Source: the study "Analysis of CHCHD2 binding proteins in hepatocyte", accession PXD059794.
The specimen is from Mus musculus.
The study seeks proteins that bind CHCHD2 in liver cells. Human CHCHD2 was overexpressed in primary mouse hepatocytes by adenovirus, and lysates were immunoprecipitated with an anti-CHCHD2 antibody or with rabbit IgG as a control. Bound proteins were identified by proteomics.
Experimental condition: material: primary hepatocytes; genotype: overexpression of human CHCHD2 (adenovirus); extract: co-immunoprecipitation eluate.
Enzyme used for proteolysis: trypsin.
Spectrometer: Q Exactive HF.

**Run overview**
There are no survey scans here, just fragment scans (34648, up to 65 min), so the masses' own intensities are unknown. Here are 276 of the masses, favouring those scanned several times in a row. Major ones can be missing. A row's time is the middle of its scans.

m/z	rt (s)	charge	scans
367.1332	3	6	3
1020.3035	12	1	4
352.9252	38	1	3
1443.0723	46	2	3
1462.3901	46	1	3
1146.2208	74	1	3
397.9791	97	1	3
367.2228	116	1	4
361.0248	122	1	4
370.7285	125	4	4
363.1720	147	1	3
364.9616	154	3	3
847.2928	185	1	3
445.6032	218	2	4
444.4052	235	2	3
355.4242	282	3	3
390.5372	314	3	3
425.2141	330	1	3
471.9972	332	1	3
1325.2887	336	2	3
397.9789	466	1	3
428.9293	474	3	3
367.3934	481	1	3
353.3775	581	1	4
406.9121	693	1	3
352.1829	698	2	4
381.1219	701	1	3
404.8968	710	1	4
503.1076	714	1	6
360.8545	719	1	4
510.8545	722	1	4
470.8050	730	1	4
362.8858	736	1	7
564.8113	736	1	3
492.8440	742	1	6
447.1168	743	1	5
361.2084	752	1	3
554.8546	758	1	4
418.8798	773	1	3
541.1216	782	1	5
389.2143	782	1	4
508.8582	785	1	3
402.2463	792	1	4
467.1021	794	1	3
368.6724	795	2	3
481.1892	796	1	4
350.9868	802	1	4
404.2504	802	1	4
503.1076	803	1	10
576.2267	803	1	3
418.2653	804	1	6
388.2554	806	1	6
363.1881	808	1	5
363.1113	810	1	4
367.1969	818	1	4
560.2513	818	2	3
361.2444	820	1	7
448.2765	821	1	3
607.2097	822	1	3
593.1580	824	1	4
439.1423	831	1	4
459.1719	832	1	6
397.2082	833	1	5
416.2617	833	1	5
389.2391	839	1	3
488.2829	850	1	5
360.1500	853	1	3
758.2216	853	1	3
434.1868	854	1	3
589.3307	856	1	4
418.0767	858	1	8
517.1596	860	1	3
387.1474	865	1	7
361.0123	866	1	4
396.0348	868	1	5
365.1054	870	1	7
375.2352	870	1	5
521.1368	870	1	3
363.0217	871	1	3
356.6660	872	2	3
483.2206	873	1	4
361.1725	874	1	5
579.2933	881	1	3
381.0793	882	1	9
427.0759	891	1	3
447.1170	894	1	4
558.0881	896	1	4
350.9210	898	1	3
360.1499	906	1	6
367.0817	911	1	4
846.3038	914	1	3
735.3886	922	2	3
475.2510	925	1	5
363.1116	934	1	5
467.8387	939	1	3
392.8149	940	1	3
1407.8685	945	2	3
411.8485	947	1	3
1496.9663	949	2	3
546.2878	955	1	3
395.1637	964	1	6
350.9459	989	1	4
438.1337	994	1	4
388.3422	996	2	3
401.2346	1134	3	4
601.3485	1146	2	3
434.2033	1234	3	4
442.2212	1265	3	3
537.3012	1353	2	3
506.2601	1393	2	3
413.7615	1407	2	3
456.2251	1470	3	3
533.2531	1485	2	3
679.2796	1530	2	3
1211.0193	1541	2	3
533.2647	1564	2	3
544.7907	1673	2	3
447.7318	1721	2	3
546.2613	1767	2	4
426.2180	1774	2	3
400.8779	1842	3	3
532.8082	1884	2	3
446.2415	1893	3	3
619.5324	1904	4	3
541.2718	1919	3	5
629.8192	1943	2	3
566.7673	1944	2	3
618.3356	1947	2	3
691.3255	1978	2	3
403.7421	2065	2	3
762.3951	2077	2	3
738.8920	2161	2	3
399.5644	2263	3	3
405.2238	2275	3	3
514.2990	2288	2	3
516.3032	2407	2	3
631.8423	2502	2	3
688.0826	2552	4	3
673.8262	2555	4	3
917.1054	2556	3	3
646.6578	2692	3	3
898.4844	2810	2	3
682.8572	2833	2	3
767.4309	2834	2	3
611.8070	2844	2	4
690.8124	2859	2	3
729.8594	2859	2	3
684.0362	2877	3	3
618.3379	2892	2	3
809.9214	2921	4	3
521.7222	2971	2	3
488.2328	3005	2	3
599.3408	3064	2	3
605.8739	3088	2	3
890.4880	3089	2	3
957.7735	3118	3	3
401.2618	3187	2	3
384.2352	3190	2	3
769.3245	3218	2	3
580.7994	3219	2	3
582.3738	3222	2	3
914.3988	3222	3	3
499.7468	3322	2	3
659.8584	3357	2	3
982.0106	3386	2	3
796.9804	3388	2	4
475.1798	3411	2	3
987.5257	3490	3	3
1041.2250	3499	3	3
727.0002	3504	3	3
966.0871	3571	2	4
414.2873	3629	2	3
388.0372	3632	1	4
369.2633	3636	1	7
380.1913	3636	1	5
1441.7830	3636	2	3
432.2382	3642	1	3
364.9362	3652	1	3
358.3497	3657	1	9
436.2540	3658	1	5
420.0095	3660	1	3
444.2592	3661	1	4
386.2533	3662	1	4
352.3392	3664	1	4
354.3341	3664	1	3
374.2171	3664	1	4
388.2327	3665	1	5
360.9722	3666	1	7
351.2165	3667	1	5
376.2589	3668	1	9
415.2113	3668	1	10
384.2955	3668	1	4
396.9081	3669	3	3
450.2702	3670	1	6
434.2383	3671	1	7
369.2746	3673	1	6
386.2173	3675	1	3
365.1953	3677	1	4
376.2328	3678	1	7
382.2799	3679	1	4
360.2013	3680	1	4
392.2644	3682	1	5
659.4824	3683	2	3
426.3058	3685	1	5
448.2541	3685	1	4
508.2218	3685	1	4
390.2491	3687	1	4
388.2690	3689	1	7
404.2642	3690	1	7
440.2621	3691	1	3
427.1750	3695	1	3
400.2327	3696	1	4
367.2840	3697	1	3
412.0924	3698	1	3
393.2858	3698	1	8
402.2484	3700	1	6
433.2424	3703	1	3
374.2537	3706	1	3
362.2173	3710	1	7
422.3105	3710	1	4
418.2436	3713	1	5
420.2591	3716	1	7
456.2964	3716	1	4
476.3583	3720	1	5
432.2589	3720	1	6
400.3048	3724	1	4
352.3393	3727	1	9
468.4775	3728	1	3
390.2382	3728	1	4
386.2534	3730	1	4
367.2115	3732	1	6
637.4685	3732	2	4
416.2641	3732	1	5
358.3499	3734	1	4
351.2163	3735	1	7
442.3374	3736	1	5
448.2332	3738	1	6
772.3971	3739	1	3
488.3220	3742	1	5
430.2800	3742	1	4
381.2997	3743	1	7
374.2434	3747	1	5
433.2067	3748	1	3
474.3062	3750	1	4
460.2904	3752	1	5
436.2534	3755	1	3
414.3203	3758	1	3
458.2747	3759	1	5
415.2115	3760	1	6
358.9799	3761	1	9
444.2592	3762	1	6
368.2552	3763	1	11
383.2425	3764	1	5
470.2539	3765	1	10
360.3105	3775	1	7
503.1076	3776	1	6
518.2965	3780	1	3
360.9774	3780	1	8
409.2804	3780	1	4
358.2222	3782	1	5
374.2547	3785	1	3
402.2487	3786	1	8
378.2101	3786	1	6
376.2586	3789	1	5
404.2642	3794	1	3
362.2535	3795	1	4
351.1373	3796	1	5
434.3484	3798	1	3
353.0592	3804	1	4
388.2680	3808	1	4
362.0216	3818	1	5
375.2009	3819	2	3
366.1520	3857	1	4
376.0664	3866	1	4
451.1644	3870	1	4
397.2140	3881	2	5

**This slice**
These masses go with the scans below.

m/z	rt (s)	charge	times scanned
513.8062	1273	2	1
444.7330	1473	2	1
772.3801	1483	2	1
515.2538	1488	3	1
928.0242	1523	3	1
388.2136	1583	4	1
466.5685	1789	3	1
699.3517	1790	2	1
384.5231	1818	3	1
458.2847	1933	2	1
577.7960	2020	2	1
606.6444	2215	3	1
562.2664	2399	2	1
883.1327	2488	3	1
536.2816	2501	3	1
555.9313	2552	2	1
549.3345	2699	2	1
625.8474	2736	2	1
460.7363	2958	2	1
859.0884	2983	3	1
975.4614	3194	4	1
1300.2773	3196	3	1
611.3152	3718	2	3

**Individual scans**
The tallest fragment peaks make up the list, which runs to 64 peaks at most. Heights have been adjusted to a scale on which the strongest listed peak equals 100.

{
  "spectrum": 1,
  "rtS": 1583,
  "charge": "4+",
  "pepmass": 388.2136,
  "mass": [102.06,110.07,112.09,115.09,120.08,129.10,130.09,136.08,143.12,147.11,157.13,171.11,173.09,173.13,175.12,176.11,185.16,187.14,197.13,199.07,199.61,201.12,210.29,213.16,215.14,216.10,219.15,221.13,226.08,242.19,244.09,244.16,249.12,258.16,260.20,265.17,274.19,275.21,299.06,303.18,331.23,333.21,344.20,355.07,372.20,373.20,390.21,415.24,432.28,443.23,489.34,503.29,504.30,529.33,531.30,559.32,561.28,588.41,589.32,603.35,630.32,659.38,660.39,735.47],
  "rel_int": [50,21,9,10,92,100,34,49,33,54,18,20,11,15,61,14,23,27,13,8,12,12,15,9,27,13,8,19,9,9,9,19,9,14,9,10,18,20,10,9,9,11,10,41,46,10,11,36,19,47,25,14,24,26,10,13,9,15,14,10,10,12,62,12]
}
Matches:
  RTNAENEFVTIKK	99%
Fragment annotation:
129.10 → y1-H2O
120.08 → immonium F
147.11 → y1
102.06 → immonium E
443.23 → b4
372.20 → b3
415.24 → a4
130.09 → y1-NH3
489.34 → y4
275.21 → y2
588.41 → y5
258.16 → b2
735.47 → y6
344.20 → a3
112.09 → immonium R-NH3

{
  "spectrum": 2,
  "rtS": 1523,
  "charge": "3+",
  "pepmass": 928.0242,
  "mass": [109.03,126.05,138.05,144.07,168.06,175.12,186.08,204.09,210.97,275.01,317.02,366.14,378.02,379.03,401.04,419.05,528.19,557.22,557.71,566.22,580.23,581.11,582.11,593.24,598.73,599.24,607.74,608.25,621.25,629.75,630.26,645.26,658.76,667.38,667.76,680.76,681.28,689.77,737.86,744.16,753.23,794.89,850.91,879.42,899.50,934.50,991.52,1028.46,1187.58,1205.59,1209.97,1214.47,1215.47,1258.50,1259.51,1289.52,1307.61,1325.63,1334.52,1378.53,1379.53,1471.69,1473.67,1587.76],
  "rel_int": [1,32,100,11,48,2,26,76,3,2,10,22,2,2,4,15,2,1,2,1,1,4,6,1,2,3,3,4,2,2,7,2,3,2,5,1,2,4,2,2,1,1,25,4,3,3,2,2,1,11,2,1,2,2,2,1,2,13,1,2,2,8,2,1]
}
Matches: unidentified

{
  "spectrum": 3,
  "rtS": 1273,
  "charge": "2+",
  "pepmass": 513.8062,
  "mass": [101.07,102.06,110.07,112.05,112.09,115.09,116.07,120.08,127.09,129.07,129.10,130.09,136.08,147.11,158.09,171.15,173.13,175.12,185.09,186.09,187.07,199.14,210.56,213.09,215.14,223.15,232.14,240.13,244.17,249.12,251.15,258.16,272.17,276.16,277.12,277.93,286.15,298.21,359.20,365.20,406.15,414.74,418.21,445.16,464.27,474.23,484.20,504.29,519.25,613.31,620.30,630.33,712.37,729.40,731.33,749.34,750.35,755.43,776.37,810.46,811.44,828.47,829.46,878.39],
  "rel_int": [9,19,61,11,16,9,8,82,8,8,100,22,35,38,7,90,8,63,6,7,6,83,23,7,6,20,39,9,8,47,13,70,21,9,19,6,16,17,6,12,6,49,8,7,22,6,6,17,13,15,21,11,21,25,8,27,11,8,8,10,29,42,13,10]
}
Matches:
  VVVVDSRPR	99%
Fragment annotation:
171.15 → a2
199.14 → b2
258.16 → y4++
175.12 → y1
414.74 → y7++
828.47 → y7
811.44 → y7-NH3
729.40 → y6
464.27 → y8++
712.37 → y6-NH3
272.17 → y2
298.21 → b3
112.09 → immonium R-NH3
613.31 → y5-NH3
365.20 → y6++
630.33 → y5
810.46 → y7-H2O
755.43 → b7
158.09 → y1-NH3

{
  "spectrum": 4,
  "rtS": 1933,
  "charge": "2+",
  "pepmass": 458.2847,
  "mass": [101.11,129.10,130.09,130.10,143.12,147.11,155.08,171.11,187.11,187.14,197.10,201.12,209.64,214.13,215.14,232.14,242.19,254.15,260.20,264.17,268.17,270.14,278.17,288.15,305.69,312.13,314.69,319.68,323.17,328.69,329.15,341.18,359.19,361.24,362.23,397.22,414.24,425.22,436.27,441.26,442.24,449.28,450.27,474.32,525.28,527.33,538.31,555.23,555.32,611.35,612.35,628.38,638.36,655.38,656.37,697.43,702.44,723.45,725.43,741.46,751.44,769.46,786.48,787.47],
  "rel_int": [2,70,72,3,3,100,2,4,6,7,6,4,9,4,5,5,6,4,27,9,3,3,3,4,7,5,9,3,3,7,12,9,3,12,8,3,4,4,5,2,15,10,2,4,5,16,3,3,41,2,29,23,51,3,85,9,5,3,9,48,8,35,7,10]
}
Matches:
  GRDLLTLK	99%
Fragment annotation:
147.11 → y1
656.37 → b6
130.09 → y1-NH3
129.10 → y1-H2O
638.36 → b6-H2O
741.46 → a7
555.32 → b5
769.46 → b7
260.20 → y2
628.38 → a6
527.33 → a5
442.24 → b4
361.24 → y3
329.15 → b3
449.28 → precursor-H2O++
751.44 → b7-H2O
328.69 → b6++
187.14 → int. LT-CO
242.19 → y2-H2O
197.10 → b2-NH3
312.13 → b3-NH3
702.44 → y6
215.14 → int. LT
425.22 → b4-NH3
474.32 → y4
214.13 → b2
414.24 → a4
319.68 → b6-H2O++
278.17 → b5++
101.11 → immonium K

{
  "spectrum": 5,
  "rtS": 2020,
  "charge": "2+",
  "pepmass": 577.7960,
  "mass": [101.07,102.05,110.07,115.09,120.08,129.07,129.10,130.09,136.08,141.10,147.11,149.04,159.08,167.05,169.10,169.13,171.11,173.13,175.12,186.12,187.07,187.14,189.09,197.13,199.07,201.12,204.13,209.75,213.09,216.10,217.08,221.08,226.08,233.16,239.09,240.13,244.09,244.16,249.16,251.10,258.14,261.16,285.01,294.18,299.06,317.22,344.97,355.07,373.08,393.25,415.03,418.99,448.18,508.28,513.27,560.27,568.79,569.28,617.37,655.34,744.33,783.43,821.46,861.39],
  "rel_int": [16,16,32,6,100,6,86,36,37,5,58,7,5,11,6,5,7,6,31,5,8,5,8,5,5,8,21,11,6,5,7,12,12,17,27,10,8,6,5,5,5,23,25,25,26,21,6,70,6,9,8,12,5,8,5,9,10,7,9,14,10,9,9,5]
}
Matches:
  ENQKFDVFK	99%
Fragment annotation:
120.08 → immonium F
129.10 → y1-H2O
147.11 → y1
130.09 → y1-NH3
294.18 → y2
101.07 → immonium Q
102.05 → a1
655.34 → y5
226.08 → b2-H2O
744.33 → b6-H2O
568.79 → precursor-H2O++
783.43 → y6
393.25 → y3
244.09 → b2
508.28 → y4
569.28 → precursor-NH3++
513.27 → y8++
216.10 → a2

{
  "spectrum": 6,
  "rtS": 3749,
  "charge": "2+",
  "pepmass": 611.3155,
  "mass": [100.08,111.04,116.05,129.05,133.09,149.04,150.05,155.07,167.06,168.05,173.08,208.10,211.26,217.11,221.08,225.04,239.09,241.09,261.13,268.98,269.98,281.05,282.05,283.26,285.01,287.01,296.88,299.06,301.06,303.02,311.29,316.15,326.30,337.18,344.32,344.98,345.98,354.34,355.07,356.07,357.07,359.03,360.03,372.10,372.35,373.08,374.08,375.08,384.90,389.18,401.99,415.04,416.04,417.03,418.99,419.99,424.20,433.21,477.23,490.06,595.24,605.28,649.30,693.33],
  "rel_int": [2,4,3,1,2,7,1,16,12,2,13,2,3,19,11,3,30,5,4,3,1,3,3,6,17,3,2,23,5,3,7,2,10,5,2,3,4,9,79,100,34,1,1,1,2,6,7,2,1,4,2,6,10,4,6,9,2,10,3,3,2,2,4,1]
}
Matches: unassigned

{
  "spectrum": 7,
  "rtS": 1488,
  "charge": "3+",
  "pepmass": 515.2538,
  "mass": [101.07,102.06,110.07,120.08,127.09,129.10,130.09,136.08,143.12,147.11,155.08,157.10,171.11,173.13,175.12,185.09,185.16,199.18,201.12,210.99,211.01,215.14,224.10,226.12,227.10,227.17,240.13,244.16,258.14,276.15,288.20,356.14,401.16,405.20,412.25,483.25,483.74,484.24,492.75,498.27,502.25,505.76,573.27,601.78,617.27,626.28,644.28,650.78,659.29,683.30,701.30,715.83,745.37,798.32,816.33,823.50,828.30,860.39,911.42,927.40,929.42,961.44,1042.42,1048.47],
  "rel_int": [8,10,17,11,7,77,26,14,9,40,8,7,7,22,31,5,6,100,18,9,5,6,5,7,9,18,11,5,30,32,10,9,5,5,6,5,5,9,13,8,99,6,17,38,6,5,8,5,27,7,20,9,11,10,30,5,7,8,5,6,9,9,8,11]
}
Matches:
  LLDGPSTDKDPEEK	99%
Fragment annotation:
199.18 → a2
502.25 → y4
129.10 → y1-H2O
147.11 → y1
601.78 → y11++
276.15 → y2
258.14 → y2-H2O
659.29 → y12++
130.09 → y1-NH3
227.17 → b2
573.27 → y10++
745.37 → y6
1048.47 → y9
102.06 → immonium E
484.24 → y4-H2O
715.83 → y13++
961.44 → y8
227.10 → int. PE
356.14 → int. PEE
644.28 → int. PSTDKD
155.08 → int. GP
860.39 → y7
127.09 → int. GP-CO
157.10 → int. PS-CO
617.27 → y5
650.78 → y12-NH3++
401.16 → int. PSTD
185.09 → int. PS
405.20 → y3

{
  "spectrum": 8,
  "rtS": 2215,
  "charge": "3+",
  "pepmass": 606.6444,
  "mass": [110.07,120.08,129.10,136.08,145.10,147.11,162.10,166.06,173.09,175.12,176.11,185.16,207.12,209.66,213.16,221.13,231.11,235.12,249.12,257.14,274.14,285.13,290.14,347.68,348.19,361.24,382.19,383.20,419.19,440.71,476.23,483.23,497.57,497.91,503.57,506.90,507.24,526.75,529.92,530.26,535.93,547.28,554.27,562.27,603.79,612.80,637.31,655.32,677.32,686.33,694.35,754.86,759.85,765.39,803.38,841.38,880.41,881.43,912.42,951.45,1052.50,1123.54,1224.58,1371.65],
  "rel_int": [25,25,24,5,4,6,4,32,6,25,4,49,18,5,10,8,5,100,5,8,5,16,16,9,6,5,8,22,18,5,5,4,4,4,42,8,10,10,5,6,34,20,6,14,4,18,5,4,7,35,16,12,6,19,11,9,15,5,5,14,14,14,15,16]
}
Matches:
  VIPHFTATADAFKEDR	99%
Fragment annotation:
235.12 → int. PH
185.16 → a2
503.57 → y13+++
686.33 → y12++
535.93 → y14+++
175.12 → y1
110.07 → immonium H
120.08 → immonium F
383.20 → y6++
547.28 → y4
765.39 → y6
419.19 → y3
612.80 → y11++
207.12 → int. PH-CO
694.35 → y5
290.14 → y2
285.13 → int. HF
1371.65 → y12
1224.58 → y11
880.41 → y7
1052.50 → y9
1123.54 → y10
951.45 → y8
562.27 → y10++
754.86 → y13++
803.38 → y14++
213.16 → b2
526.75 → y9++
347.68 → y5++
221.13 → int. FT-CO
382.19 → int. PHF
257.14 → int. HF-CO
677.32 → y5-NH3
530.26 → y4-NH3
173.09 → int. TA
554.27 → int. PHFTA
249.12 → int. FT
274.14 → y4++
476.23 → y8++
231.11 → int. FT-H2O
440.71 → y7++
483.23 → int. PHFT
145.10 → int. TA-CO
655.32 → int. PHFTAT
603.79 → y11-H2O++

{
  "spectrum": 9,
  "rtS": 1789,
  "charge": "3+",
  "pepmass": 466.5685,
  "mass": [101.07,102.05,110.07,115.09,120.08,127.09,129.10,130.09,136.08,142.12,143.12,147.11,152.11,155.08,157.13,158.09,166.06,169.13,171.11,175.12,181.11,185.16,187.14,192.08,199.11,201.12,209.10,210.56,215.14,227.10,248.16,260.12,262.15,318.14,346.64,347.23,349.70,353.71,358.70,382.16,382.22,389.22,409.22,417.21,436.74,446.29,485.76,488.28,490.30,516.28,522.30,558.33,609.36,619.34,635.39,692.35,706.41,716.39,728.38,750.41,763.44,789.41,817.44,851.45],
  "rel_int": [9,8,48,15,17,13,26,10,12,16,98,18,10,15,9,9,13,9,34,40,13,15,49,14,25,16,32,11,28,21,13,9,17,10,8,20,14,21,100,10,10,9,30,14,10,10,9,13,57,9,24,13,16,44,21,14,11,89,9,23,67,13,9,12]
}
Matches:
  AHSNHTDIISFR	99%
Fragment annotation:
110.07 → immonium H
175.12 → y1
209.10 → b2
409.22 → y3
522.30 → y4
750.41 → y6
635.39 → y5
120.08 → immonium F
181.11 → a2
382.16 → b7++
485.76 → y8-H2O++
158.09 → y1-NH3

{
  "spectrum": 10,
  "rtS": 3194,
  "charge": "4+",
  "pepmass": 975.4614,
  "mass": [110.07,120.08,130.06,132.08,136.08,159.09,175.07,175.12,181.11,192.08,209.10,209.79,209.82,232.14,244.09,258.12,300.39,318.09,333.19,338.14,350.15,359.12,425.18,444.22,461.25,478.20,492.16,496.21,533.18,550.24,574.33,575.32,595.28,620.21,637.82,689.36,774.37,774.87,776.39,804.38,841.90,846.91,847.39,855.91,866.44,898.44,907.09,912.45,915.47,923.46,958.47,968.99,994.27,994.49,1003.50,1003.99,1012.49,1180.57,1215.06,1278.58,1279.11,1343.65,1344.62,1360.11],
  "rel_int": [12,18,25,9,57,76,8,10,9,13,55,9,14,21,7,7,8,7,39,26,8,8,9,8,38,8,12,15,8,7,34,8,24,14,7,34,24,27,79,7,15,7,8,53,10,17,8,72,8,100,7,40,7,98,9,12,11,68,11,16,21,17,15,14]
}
Matches:
  AHESAVTGLSLHATGDYLLSSSDDQYWAFSDIQTGR	99%
Fragment annotation:
923.46 → y8
994.49 → y9
776.39 → y7
159.09 → immonium W
912.45 → b18++
1180.57 → y10
136.08 → immonium Y
209.10 → b2
855.91 → b17++
968.99 → b19++
333.19 → y3
461.25 → y4
689.36 → y6
574.33 → y5
774.87 → b16++ isotope
338.14 → b3
595.28 → b6
774.37 → b16++
232.14 → y2
120.08 → immonium F
1343.65 → y11
496.21 → b5
1360.11 → b26++
110.07 → immonium H
866.44 → b9
175.12 → y1
425.18 → b4
181.11 → a2
1003.50 → b20-H2O++
907.09 → b26+++
350.15 → int. YW
359.12 → int. DDQ
175.07 → int. SS
478.20 → b5-H2O
444.22 → y4-NH3
244.09 → int. DQ
258.12 → int. WA
637.82 → b13++
318.09 → int. SDD
846.91 → b17-H2O++

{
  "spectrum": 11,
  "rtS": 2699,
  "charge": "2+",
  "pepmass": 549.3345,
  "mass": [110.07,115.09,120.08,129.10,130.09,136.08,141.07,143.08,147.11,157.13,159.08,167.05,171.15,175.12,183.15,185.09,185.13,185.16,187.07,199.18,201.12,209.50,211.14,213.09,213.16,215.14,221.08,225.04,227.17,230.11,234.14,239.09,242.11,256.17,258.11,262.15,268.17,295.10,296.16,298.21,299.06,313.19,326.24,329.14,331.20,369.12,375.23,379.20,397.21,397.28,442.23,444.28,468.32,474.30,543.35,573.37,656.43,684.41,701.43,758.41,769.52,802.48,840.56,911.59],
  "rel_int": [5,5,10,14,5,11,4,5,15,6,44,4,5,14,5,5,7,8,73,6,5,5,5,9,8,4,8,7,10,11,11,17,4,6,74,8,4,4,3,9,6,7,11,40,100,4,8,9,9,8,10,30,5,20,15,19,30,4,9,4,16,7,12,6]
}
Matches:
  DAAAILVLPSK	99%
Fragment annotation:
331.20 → y3
258.11 → b3
187.07 → b2
159.08 → a2
329.14 → b4
656.43 → y6
444.28 → y4
769.52 → y7
147.11 → y1
543.35 → y5
129.10 → y1-H2O
840.56 → y8
326.24 → int. ILV
230.11 → a3
234.14 → y2
442.23 → b5
227.17 → int. IL
298.21 → int. AIL
185.16 → int. LV-CO
397.28 → int. AILV
213.16 → int. LV
313.19 → y3-H2O
185.13 → int. AI
256.17 → int. AAI
911.59 → y9
157.13 → int. AI-CO
199.18 → int. IL-CO
211.14 → int. LP
130.09 → y1-NH3
183.15 → int. LP-CO
185.09 → int. PS
143.08 → int. AA
115.09 → int. AA-CO

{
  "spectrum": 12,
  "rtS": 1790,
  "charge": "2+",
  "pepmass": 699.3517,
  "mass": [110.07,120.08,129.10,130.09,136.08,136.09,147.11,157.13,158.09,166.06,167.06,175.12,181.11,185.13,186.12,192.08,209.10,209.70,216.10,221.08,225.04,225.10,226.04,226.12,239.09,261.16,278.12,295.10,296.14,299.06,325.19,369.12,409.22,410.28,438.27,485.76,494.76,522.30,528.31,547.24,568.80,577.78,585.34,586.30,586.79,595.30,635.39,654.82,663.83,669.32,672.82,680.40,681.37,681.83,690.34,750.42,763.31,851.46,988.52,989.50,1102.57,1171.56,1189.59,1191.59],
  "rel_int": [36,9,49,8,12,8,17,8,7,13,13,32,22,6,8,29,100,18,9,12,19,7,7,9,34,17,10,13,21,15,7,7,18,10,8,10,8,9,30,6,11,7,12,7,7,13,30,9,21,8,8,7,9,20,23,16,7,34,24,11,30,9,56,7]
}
The same neutral mass as scan 9, at another charge and at about the same time. Shared peaks include scan 9's b2, y1, y3, y4, y5 and y6.
Matches:
  AHSNHTDIISFR	99%
Fragment annotation:
209.10 → b2
1189.59 → y10
110.07 → immonium H
851.46 → y7
175.12 → y1
635.39 → y5
1102.57 → y9
988.52 → y8
690.34 → precursor-H2O++
181.11 → a2
663.83 → y11++
296.14 → b3
409.22 → y3
750.42 → y6
595.30 → y10++
485.76 → y8-H2O++
278.12 → b3-H2O
120.08 → immonium F
522.30 → y4
654.82 → y11-H2O++
494.76 → y8++
763.31 → b7
586.79 → y10-NH3++
225.10 → int. HS
586.30 → y10-H2O++
158.09 → y1-NH3
547.24 → b5

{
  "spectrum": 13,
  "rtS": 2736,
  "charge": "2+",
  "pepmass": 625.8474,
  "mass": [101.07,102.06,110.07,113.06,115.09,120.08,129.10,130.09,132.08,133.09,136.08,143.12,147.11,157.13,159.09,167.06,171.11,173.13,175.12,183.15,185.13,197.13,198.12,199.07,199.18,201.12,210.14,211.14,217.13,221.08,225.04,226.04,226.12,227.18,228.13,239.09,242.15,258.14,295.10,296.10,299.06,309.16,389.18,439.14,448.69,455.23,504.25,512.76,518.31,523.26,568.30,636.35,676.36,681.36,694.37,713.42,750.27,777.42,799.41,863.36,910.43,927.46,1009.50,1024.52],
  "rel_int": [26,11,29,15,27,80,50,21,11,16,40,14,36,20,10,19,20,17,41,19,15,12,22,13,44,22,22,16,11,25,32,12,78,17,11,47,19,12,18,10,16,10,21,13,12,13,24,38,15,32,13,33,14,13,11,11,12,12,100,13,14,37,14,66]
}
Matches:
  ILPQYIFNSR	99%
Fragment annotation:
799.41 → y6
120.08 → immonium F
1024.52 → y8
199.18 → a2
175.12 → y1
136.08 → immonium Y
512.76 → y8++
927.46 → y7
636.35 → y5
523.26 → y4
101.07 → immonium Q
504.25 → y8-NH3++
389.18 → int. PQY
227.18 → b2
910.43 → y7-NH3
455.23 → y7-H2O++

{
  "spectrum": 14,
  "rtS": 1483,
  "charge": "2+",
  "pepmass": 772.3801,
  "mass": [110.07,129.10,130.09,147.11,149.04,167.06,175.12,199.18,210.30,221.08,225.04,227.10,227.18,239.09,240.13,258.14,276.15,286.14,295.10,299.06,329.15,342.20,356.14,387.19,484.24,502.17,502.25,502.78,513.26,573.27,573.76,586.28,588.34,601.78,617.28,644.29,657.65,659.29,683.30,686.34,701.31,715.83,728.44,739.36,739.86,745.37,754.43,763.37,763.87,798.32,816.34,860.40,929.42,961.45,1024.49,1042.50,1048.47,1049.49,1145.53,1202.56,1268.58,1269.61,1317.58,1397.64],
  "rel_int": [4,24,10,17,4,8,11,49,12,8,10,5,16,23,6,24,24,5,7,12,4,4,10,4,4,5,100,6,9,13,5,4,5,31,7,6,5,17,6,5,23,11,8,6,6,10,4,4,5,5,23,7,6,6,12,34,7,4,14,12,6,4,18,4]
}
The same neutral mass as scan 7, at another charge and at about the same time. Shared peaks include that scan's y6, y7, y8, y9, y10++, y11++, y12++ and y13++.
Matches:
  LLDGPSTDKDPEEK	99%
Fragment annotation:
502.25 → y4
199.18 → a2
1042.50 → b10
601.78 → y11++
129.10 → y1-H2O
276.15 → y2
258.14 → y2-H2O
1317.58 → y12
147.11 → y1
659.29 → y12++
227.18 → b2
1145.53 → y10
573.27 → y10++
1024.49 → b10-H2O
1202.56 → y11
715.83 → y13++
130.09 → y1-NH3
356.14 → int. PEE
745.37 → y6
1048.47 → y9
617.28 → y5
860.40 → y7
961.45 → y8
644.29 → int. PSTDKD
286.14 → int. LDG
227.10 → int. PE
763.87 → precursor-NH3++
387.19 → y3-H2O
342.20 → b3
484.24 → y4-H2O
763.37 → precursor-H2O++
1397.64 → b13

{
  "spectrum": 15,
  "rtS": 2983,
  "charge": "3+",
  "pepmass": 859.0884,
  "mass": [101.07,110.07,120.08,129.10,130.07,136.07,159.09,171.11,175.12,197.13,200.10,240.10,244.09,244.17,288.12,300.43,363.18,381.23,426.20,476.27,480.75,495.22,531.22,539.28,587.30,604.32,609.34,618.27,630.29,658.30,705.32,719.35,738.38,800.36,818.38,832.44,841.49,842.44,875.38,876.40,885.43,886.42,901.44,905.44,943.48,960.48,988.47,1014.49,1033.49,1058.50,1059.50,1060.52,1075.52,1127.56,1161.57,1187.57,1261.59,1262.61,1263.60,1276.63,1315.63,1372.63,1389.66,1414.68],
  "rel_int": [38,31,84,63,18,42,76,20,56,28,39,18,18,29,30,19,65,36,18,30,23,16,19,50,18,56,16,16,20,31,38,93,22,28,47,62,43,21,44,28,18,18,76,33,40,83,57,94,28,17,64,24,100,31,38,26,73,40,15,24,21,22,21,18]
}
Matches: no reliable match

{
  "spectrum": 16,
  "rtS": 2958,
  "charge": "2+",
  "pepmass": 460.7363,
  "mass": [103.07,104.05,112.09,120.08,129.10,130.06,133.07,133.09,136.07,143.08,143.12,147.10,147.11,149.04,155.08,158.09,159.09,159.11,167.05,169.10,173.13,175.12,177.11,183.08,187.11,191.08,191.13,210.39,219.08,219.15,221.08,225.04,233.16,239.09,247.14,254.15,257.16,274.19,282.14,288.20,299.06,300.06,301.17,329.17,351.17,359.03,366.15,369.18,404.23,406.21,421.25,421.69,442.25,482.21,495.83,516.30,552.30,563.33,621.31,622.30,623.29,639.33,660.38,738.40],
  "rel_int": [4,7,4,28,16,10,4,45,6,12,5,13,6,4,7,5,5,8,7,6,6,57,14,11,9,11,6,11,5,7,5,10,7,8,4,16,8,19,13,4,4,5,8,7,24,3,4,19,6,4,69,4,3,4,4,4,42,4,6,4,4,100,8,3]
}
Matches:
  (pyro)-QAVSMFVR	99%
Fragment annotation:
639.33 → y5
421.25 → y3
175.12 → y1
552.30 → y4
120.08 → immonium F
351.17 → b4-H2O
369.18 → b4
274.19 → y2
254.15 → a3
282.14 → b3
183.08 → b2
191.08 → int. SM-CO
187.11 → int. VS
257.16 → y2-NH3
159.11 → int. VS-CO
219.15 → int. FV-CO
104.05 → immonium M
155.08 → a2
169.10 → int. VS-H2O
404.23 → y3-NH3
621.31 → y5-H2O
158.09 → y1-NH3
219.08 → int. SM
247.14 → int. FV
112.09 → immonium R-NH3
366.15 → int. SMF
622.30 → y5-NH3
482.21 → b5-H2O
738.40 → y6

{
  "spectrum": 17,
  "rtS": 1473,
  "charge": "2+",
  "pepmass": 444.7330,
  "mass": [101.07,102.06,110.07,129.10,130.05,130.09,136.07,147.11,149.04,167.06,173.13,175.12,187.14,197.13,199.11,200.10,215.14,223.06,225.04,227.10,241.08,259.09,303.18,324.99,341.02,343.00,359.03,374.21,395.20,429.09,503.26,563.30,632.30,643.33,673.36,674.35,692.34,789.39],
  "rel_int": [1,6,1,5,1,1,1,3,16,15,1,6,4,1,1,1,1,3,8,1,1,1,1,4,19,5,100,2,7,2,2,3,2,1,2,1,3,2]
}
Matches:
  VPEMEKR	75%
Fragment annotation:
395.20 → y6++
175.12 → y1
102.06 → immonium E
692.34 → y5
563.30 → y4
789.39 → y6
197.13 → b2

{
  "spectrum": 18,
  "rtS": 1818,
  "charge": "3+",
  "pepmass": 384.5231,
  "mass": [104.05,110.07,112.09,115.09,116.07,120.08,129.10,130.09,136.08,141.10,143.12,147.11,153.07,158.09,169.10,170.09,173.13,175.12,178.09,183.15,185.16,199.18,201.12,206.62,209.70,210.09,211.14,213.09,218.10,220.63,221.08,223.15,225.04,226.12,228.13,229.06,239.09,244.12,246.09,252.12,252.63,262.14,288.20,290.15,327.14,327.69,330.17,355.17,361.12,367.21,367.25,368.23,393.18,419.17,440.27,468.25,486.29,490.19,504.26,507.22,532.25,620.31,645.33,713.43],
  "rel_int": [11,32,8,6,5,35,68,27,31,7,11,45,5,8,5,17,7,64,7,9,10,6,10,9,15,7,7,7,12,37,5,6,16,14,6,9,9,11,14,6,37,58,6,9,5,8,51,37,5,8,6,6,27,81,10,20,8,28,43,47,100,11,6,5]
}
Matches:
  M(ox)RDILNMDK	99%
Fragment annotation:
532.25 → b4
419.17 → b3
129.10 → y1-H2O
262.14 → y2
507.22 → y4
147.11 → y1
504.26 → a4
355.17 → b3-CH4SO
490.19 → y4-NH3
130.09 → y1-NH3
393.18 → y3
468.25 → b4-CH4SO
104.05 → immonium M
244.12 → y2-H2O
620.31 → y5
112.09 → immonium R-NH3
210.09 → b3++
645.33 → b5
361.12 → int. NMD

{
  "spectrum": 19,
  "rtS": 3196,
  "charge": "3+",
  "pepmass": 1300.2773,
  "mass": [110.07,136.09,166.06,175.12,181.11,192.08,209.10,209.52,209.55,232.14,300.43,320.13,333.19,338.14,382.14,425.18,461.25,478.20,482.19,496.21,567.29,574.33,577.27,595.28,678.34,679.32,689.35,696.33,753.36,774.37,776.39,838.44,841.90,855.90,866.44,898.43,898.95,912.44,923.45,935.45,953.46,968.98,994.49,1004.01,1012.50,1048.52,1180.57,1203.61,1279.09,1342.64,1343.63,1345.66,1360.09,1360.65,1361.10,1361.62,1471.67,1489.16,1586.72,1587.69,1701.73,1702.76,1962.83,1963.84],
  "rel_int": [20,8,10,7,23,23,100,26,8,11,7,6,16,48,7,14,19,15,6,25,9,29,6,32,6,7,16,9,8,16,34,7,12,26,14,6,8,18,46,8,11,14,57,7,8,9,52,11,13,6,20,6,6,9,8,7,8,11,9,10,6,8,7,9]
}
Same neutral mass as scan 10, at another charge and at about the same time. Shared peaks include that scan's y4, y5, y6, y7, y8, y9, y10 and y11.
Matches:
  AHESAVTGLSLHATGDYLLSSSDDQYWAFSDIQTGR	99%
Fragment annotation:
209.10 → b2
994.49 → y9
1180.57 → y10
338.14 → b3
923.45 → y8
776.39 → y7
595.28 → b6
574.33 → y5
855.90 → b17++
496.21 → b5
181.11 → a2
110.07 → immonium H
1343.63 → y11
461.25 → y4
912.44 → b18++
689.35 → y6
333.19 → y3
774.37 → b16++
478.20 → b5-H2O
425.18 → b4
866.44 → b9
968.98 → b19++
232.14 → y2
1203.61 → b12
953.46 → b10
567.29 → a6
1586.72 → y13
696.33 → b7
1963.84 → y17 isotope
1048.52 → b11-H2O
935.45 → b10-H2O
1471.67 → y12
1012.50 → b20++
175.12 → y1
1962.83 → y17
838.44 → a9
320.13 → b3-H2O
1701.73 → y14
577.27 → b6-H2O

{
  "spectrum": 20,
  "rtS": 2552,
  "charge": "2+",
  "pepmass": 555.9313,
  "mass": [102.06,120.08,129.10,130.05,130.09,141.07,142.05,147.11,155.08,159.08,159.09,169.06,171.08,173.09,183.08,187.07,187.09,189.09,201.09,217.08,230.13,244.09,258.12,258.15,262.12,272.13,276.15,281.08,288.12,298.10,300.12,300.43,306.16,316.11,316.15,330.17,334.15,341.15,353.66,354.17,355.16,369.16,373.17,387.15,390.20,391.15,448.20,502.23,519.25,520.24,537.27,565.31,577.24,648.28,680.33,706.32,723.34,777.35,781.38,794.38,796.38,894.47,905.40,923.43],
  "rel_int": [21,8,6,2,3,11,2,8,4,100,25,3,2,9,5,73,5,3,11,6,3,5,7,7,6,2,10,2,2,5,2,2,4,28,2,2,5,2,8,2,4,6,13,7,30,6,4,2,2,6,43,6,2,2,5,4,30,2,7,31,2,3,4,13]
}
Matches: unknown

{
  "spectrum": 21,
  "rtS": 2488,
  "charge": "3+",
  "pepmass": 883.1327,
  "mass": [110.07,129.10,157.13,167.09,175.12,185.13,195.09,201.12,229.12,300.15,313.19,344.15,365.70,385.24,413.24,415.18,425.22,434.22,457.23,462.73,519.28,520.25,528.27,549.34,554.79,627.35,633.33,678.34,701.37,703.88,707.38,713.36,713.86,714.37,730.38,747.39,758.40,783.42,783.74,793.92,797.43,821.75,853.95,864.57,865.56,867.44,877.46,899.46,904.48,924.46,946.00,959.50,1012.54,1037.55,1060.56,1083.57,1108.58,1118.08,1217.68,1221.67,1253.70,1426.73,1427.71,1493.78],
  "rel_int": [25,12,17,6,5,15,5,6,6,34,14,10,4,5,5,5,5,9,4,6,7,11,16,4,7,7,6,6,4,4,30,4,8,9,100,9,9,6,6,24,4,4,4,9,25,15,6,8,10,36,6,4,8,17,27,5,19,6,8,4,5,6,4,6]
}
Matches:
  ALDLDPSKTNVSGGAIALGHPLGGSGSR	99%
Fragment annotation:
730.38 → y8
924.46 → y10
300.15 → b3
1060.56 → y23++
110.07 → immonium H
1108.58 → y12
1037.55 → y11
157.13 → a2
528.27 → b5
185.13 → b2
867.44 → y9
313.19 → int. PSK
520.25 → y6
904.48 → y20++
344.15 → int. DLD
434.22 → y9++
714.37 → b15++ isotope
747.39 → y17++
713.86 → b15++
554.79 → y12++
627.35 → int. PSKTNV
519.28 → y11++
229.12 → int. LD
1493.78 → y17
1118.08 → y24++
462.73 → y10++
201.12 → int. LD-CO
167.09 → int. GH-CO
633.33 → y7
678.34 → b14++
783.42 → y25+++
877.46 → precursor-NH3+++
425.22 → y9-H2O++
195.09 → int. GH
175.12 → y1
385.24 → a4
413.24 → b4
959.50 → b20++
853.95 → y19++
365.70 → y8++
457.23 → int. LDLD
1221.67 → y13
713.36 → y8-NH3
703.88 → y16++
821.75 → y26+++

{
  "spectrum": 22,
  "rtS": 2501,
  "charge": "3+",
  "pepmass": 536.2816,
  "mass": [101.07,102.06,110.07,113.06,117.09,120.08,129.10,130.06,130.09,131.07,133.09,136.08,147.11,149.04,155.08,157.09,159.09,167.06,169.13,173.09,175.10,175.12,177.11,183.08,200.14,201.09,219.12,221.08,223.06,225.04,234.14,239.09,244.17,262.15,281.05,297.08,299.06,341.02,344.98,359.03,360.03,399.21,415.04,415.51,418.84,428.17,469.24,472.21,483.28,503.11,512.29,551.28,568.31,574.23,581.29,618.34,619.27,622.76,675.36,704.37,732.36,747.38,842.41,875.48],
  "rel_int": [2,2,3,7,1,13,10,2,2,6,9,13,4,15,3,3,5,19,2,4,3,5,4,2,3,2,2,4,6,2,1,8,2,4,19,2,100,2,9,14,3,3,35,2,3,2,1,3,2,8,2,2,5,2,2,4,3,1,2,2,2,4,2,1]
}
Matches:
  AREDFIKEAMQIR	90%
Fragment annotation:
120.08 → immonium F
175.12 → y1
618.34 → y5
747.38 → y6
619.27 → b5
472.21 → b4
102.06 → immonium E
732.36 → b6
704.37 → a6
101.07 → immonium Q
875.48 → y7

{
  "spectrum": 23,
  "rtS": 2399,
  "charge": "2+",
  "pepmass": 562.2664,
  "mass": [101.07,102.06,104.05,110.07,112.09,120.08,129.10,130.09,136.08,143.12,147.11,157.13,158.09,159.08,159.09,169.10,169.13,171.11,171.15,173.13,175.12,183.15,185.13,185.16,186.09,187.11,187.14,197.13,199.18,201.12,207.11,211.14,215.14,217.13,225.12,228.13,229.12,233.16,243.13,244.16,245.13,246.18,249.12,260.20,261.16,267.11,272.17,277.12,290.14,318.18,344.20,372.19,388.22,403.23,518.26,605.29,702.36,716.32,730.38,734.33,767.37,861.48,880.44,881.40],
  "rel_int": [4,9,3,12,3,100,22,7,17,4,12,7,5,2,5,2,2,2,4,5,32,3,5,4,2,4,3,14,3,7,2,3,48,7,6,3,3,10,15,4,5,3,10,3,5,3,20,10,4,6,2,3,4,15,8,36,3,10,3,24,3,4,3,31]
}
Matches:
  ELFESDLDR	99%
Fragment annotation:
120.08 → immonium F
215.14 → a2
605.29 → y5
175.12 → y1
881.40 → y7
734.33 → y6
403.23 → y3
243.13 → b2
233.16 → int. LF-CO
277.12 → int. FE
716.32 → y6-H2O
249.12 → int. FE-CO
102.06 → a1
518.26 → y4
201.12 → int. DL-CO
225.12 → b2-H2O
261.16 → int. LF
158.09 → y1-NH3
290.14 → y2
372.19 → b3-H2O
112.09 → immonium R-NH3
229.12 → int. DL

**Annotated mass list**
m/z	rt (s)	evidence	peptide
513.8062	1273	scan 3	VVVVDSRPR
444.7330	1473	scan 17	VPEMEKR (uncertain)
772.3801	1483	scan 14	LLDGPSTDKDPEEK
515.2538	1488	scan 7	LLDGPSTDKDPEEK
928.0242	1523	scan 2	not assigned
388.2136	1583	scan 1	RTNAENEFVTIKK
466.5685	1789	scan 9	AHSNHTDIISFR
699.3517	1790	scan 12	AHSNHTDIISFR
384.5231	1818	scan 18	M(ox)RDILNMDK
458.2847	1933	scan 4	GRDLLTLK
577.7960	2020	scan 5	ENQKFDVFK
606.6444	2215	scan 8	VIPHFTATADAFKEDR
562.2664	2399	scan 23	ELFESDLDR
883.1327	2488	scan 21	ALDLDPSKTNVSGGAIALGHPLGGSGSR
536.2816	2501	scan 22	AREDFIKEAMQIR
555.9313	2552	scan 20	not assigned
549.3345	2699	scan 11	DAAAILVLPSK
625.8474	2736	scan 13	ILPQYIFNSR
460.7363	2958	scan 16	(pyro)-QAVSMFVR
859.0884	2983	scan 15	not assigned
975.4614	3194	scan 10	AHESAVTGLSLHATGDYLLSSSDDQYWAFSDIQTGR
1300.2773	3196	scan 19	AHESAVTGLSLHATGDYLLSSSDDQYWAFSDIQTGR
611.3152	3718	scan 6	not assigned